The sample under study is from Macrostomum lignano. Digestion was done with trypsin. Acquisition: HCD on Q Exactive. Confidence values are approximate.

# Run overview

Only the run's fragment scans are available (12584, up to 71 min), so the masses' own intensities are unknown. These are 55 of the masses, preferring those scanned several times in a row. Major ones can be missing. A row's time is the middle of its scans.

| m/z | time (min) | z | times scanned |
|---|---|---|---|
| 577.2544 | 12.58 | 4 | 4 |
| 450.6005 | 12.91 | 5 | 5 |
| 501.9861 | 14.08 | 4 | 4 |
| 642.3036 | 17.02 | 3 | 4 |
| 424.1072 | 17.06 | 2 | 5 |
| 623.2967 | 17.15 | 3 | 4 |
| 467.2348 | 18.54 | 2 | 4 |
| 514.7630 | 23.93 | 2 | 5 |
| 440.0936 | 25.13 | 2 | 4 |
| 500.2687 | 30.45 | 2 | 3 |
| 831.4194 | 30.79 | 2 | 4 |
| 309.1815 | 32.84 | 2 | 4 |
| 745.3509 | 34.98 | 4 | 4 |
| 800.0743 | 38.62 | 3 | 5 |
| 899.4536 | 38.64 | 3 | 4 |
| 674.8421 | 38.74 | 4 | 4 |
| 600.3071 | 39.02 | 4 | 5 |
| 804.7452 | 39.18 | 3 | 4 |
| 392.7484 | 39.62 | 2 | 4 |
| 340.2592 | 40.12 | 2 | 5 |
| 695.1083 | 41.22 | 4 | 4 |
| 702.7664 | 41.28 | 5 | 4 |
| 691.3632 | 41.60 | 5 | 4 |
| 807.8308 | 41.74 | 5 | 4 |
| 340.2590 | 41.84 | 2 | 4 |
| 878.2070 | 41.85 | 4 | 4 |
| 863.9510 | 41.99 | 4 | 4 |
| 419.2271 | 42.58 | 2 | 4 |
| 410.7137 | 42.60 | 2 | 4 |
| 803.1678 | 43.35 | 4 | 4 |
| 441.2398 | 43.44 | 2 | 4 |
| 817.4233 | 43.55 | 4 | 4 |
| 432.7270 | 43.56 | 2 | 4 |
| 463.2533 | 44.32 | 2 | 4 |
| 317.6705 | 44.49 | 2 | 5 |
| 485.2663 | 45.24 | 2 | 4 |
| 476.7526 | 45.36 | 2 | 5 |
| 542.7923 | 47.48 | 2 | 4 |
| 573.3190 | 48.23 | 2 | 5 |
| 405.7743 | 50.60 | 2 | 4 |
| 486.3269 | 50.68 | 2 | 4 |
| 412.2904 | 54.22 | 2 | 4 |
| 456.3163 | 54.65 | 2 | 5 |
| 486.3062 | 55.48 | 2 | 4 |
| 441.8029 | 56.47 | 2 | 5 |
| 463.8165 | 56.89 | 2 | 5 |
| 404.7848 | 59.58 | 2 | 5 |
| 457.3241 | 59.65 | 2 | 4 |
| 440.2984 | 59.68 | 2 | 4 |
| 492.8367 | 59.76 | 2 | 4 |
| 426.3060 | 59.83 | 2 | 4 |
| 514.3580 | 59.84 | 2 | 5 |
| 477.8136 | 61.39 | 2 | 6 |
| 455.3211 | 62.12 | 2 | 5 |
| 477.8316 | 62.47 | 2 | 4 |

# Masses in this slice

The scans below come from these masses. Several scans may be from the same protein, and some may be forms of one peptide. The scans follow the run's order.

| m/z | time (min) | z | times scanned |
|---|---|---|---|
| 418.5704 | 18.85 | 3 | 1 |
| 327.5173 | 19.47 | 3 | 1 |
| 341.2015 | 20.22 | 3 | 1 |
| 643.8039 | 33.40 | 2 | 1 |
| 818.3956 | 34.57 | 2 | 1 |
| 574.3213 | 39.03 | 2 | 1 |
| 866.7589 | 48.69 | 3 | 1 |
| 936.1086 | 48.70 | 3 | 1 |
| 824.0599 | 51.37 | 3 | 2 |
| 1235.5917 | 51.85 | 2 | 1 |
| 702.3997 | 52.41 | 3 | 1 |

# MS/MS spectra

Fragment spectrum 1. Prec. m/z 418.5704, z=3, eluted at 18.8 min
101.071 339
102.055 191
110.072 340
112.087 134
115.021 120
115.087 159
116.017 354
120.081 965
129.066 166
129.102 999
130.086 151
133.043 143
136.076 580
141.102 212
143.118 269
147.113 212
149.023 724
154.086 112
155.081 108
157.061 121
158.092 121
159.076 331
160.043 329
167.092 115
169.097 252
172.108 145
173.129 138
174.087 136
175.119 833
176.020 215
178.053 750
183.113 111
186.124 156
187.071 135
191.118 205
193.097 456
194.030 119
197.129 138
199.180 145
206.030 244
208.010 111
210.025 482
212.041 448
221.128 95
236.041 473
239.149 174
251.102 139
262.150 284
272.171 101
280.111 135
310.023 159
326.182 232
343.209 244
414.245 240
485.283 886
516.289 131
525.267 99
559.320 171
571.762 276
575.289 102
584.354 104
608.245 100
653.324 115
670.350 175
Putative peptide: KIEGNQVAAPAR
Assignment confidence: 0.90
Fragment assignments: imm Q 101.07; imm E 102.06; imm R-NH3 112.09; y1-NH3 158.09; y3 2+ 172.11; y1 175.12; y3-NH3 326.18; y3 343.21; y4 414.25; y5 485.28; b5-NH3 525.27; y6 584.35; b6-NH3 653.32; b6 670.35

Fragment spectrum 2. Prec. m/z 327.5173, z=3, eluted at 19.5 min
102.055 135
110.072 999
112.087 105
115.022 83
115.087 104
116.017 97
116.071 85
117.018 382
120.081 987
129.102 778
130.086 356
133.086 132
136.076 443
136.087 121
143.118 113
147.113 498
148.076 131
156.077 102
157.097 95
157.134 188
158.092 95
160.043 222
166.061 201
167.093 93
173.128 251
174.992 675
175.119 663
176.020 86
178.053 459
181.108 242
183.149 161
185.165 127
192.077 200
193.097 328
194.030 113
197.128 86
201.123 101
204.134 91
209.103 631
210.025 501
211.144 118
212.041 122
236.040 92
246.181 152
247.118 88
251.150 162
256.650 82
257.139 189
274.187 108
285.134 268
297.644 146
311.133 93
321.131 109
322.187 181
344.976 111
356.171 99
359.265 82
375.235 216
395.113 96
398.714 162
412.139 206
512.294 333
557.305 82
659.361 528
Putative peptide: LAHFHTVR
Assignment confidence: 0.99
Fragment assignments: imm H 110.07; imm R-NH3 112.09; imm F 120.08; a2 157.13; y1-NH3 158.09; y1 175.12; y4 2+ 256.65; y2 274.19; b3 322.19; internal AHF 356.17; y3 375.24; y6 2+ 398.71; y4 512.29; y5 659.36

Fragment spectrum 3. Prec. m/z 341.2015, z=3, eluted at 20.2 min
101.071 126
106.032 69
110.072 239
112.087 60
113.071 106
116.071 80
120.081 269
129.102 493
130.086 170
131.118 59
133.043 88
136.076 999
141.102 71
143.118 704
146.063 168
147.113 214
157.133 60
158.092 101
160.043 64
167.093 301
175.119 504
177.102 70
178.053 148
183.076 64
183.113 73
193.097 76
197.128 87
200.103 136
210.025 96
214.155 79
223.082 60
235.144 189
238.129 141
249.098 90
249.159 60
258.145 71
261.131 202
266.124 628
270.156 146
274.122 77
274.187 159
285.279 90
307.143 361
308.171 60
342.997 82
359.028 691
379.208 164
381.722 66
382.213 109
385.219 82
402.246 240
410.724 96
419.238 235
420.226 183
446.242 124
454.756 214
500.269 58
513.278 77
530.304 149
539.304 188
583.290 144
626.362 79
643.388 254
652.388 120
Putative peptide: LAH(cam)IQQVR
Assignment confidence: 0.90
Fragment assignments: imm Q 101.07; imm H 110.07; imm R-NH3 112.09; a2 157.13; y1-NH3 158.09; y1 175.12; y2 274.19; b3 379.21; y3-NH3 385.22; y3 402.25; y6-NH3 2+ 410.72; y6 2+ 419.24; y7-NH3 2+ 446.24; y7 2+ 454.76; y4-NH3 513.28; y4 530.30; y5-NH3 626.36; y5 643.39

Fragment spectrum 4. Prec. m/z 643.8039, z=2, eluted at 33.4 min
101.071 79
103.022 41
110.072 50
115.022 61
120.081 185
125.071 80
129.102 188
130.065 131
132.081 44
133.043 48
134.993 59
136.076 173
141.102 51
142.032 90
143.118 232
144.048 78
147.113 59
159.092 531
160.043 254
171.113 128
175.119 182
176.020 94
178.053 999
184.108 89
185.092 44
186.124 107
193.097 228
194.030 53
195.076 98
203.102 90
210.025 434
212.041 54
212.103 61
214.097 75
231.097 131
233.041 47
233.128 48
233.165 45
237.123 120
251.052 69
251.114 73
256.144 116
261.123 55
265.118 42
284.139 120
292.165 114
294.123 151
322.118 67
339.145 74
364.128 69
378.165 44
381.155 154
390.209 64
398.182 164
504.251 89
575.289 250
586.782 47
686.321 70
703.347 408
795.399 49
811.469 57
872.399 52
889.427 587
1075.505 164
Putative peptide: NPWWQANTNR
Assignment confidence: 0.99
Fragment assignments: imm Q 101.07; imm W 159.09; y1 175.12; a2 184.11; b2-NH3 195.08; b2 212.10; b3-NH3 381.16; y3 390.21; b3 398.18; y4 504.25; y5 575.29; y9 2+ 586.78; y6-NH3 686.32; y6 703.35; y7-NH3 872.40; y7 889.43; y8 1075.51

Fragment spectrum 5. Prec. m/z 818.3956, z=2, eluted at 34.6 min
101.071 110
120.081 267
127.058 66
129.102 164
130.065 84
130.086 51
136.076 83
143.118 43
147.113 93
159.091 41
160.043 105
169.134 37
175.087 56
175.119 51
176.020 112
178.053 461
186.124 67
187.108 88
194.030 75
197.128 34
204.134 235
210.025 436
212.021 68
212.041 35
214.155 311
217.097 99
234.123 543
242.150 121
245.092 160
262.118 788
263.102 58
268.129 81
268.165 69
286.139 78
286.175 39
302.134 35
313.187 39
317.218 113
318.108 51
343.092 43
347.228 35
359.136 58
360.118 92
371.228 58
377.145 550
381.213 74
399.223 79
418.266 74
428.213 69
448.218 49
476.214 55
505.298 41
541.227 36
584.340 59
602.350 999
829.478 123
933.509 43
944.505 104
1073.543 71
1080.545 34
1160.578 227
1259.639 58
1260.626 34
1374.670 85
Putative peptide: NFDVSEDGGIPSTIGK
Assignment confidence: 0.99
Fragment assignments: imm F 120.08; y1-H2O 129.10; y1-NH3 130.09; y1 147.11; y2-H2O 186.12; y2-NH3 187.11; y2 204.13; a2 234.12; b2-NH3 245.09; b2 262.12; internal FD 263.10; internal PST-H2O 268.13; internal GIP 268.17; internal PST 286.14; internal DVS 302.13; y3 317.22; b3-H2O 359.14; b3-NH3 360.12; b3 377.15; internal IPST 399.22; y4 418.27; a4 448.22; b4 476.21; y5 505.30; y6-H2O 584.34; y6 602.35; y9 829.48; y10 944.51; y11 1073.54; y12 1160.58; y13 1259.64; y14 1374.67

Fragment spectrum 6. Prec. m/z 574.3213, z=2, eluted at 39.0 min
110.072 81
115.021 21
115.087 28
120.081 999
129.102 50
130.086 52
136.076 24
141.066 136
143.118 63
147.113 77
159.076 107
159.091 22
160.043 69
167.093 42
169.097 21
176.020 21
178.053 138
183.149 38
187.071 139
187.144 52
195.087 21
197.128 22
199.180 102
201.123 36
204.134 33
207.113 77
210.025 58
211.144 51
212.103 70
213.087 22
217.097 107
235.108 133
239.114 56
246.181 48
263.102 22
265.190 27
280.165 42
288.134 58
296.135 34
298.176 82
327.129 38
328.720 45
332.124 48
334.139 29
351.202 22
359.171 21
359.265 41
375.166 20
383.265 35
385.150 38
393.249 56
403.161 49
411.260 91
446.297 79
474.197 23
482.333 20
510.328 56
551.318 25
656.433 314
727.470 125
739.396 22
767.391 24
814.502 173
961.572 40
Putative peptide: ADFSAPLSLVK
Assignment confidence: 0.99
Fragment assignments: imm F 120.08; y1-H2O 129.10; y1-NH3 130.09; y1 147.11; a2 159.08; internal AP 169.10; internal PL-CO 183.15; b2 187.07; internal LS 201.12; internal FS-CO 207.11; internal PL 211.14; internal FS-H2O 217.10; internal FS 235.11; y2 246.18; internal DF 263.10; internal PLS-H2O 280.17; internal PLS 298.18; y6 2+ 328.72; b3 334.14; y3 359.27; b4-H2O 403.16; internal PLSL 411.26; y4 446.30; b5-H2O 474.20; internal PLSLV 510.33; y6 656.43; y7 727.47; y8 814.50; y9 961.57

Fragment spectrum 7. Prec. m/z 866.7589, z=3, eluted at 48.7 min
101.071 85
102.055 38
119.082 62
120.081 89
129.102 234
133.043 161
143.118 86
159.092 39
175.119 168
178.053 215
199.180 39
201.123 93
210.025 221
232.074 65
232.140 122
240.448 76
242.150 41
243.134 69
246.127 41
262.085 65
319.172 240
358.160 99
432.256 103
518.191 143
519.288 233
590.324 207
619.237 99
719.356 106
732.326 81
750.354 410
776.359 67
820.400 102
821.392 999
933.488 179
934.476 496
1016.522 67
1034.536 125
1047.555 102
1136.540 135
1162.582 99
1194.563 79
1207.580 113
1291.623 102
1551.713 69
Putative peptide: KTTTSAETLTC(cam)LEDLIAC(cam)ASISGR
Assignment confidence: 0.99
Fragment assignments: imm E 102.06; imm C(cam) 133.04; y1 175.12; internal SI 201.12; internal AC(cam) 232.07; y2 232.14; internal LE 243.13; internal TC(cam) 262.09; y3 319.17; internal LED 358.16; y4 432.26; internal C(cam)LED 518.19; y5 519.29; b7 719.36; y7 750.35; b14 2+ 776.36; b8 820.40; y8 821.39; b9 933.49; y9 934.48; b10-H2O 1016.52; b10 1034.54; y10 1047.56; y11 1162.58; b11 1194.56; y12 1291.62; b14 1551.71

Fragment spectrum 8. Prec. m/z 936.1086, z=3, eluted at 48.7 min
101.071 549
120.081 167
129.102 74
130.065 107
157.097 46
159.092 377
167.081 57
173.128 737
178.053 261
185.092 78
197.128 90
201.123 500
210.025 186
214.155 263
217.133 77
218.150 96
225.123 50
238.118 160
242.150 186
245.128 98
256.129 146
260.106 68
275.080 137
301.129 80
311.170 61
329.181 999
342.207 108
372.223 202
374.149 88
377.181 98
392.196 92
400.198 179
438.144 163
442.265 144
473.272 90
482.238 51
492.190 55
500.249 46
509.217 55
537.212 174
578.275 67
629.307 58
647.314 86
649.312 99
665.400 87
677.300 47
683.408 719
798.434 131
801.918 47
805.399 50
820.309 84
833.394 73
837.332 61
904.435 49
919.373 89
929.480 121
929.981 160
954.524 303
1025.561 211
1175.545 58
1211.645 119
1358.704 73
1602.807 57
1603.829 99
Putative peptide: unassigned

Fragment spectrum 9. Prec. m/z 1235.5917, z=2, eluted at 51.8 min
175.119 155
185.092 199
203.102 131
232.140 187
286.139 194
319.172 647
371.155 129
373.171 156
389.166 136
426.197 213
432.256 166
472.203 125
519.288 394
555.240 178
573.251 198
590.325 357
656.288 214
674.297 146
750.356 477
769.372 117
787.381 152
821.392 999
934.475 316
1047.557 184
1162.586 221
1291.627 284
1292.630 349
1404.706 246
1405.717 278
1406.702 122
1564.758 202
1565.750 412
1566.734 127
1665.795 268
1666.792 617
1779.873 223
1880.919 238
Compared with scan 7, this peptide measures about 128.09 Da lighter. The peaks in common include that scan's y4, y5, y7, y8, y9, y10, y11 and y12.
Putative peptide: TTTSAETLTC(cam)LEDLIAC(cam)ASISGR
Assignment confidence: 0.99
Fragment assignments: y1 175.12; b2-H2O 185.09; b2 203.10; y2 232.14; b3-H2O 286.14; y3 319.17; b4-H2O 373.17; internal TSAE 389.17; y4 432.26; y5 519.29; b6-H2O 573.25; y6 590.33; b7-H2O 674.30; y7 750.36; b8-H2O 787.38; y8 821.39; y9 934.48; y10 1047.56; y11 1162.59; y12 1291.63; y12 isotope 1292.63; y13 1404.71; y13 isotope 1405.72; y15 1665.80

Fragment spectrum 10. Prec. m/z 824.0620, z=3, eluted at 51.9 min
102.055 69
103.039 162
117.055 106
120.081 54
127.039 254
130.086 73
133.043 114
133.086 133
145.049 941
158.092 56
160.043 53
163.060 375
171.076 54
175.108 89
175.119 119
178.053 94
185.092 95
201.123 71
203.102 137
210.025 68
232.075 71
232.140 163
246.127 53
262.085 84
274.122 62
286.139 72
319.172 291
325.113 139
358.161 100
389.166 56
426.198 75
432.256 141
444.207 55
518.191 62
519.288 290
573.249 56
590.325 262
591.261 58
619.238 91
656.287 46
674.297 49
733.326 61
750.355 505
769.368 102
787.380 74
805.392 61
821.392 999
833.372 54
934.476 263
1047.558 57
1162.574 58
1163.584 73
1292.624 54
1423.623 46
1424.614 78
Same neutral mass as scan 9, in a different charge state and at about the same time. Shared peaks include scan 9's y3, y4, y5, y6, y7, y8, y9 and y10.
Putative peptide: TTTSAETLTC(cam)LEDLIAC(cam)ASISGR
Assignment confidence: 0.99
Fragment assignments: imm E 102.06; imm C(cam) 133.04; y1-NH3 158.09; a2 175.11; y1 175.12; b2-H2O 185.09; internal SI 201.12; b2 203.10; internal AC(cam) 232.08; y2 232.14; internal C(cam)L-CO 246.13; internal TC(cam) 262.09; internal C(cam)L 274.12; b3-H2O 286.14; y3 319.17; internal LED 358.16; internal TSAE 389.17; y4 432.26; b5-H2O 444.21; internal C(cam)LED 518.19; y5 519.29; b6-H2O 573.25; y6 590.33; b6 591.26; b7-H2O 674.30; y7-NH3 733.33; y7 750.36; b8-H2O 787.38; b8 805.39; y8 821.39; y9 934.48; y10 1047.56; b13 1423.62

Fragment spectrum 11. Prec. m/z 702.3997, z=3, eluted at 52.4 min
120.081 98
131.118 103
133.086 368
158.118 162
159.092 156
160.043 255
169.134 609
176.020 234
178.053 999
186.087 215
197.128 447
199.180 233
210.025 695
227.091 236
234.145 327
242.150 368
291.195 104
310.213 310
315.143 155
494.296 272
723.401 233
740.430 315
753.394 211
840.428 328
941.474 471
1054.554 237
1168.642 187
Putative peptide: LQTIANVPVLITSMQFLSK via the M+2 peak
Assignment confidence: 0.90
Fragment assignments: imm F 120.08; y2 234.15; b2 242.15; internal PVL 310.21; y4 494.30; b7-NH3 723.40; b7 740.43; y6 753.39; y7 840.43; y8 941.47; y9 1054.55

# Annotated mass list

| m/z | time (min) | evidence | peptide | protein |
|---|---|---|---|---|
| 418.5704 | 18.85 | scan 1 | KIEGNQVAAPAR | a variant or close relative of 60S acidic ribosomal protein P0 (A0A1I8IMU8) |
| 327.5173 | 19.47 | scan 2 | LAHFHTVR | Fucolectin tachylectin-4 pentraxin-1 domain-containing protein (A0A267FPF7) |
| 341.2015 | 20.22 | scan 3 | LAH(cam)IQQVR | Fucolectin tachylectin-4 pentraxin-1 domain-containing protein (A0A267FPF7) |
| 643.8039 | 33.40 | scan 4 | NPWWQANTNR | Fucolectin tachylectin-4 pentraxin-1 domain-containing protein (A0A267FPF7) |
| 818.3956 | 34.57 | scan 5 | NFDVSEDGGIPSTIGK | CTCK domain-containing protein (A0A267DH00) |
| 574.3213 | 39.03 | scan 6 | ADFSAPLSLVK | CTCK domain-containing protein (A0A267DH00) |
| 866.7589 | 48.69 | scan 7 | KTTTSAETLTC(cam)LEDLIAC(cam)ASISGR | CTCK domain-containing protein (A0A267DH00) |
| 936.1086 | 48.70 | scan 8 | unassigned | - |
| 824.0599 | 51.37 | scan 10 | TTTSAETLTC(cam)LEDLIAC(cam)ASISGR | CTCK domain-containing protein (A0A267DH00) |
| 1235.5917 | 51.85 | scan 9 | TTTSAETLTC(cam)LEDLIAC(cam)ASISGR | CTCK domain-containing protein (A0A267DH00) |
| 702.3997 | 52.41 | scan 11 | LQTIANVPVLITSMQFLSK via the M+2 peak | CTCK domain-containing protein (A0A267DH00) |

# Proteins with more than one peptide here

- Scans 2, 3 and 4: 3 peptides of Fucolectin tachylectin-4 pentraxin-1 domain-containing protein (BOX15_Mlig000828g6, A0A267FPF7). These scans cover residues 72-79 and 198-215 of its 826 residues.
- Scans 5, 6, 7, 9, 10 and 11: 5 peptides of CTCK domain-containing protein (BOX15_Mlig003285g2, A0A267DH00). These scans cover residues 56-125 of its 3866 residues.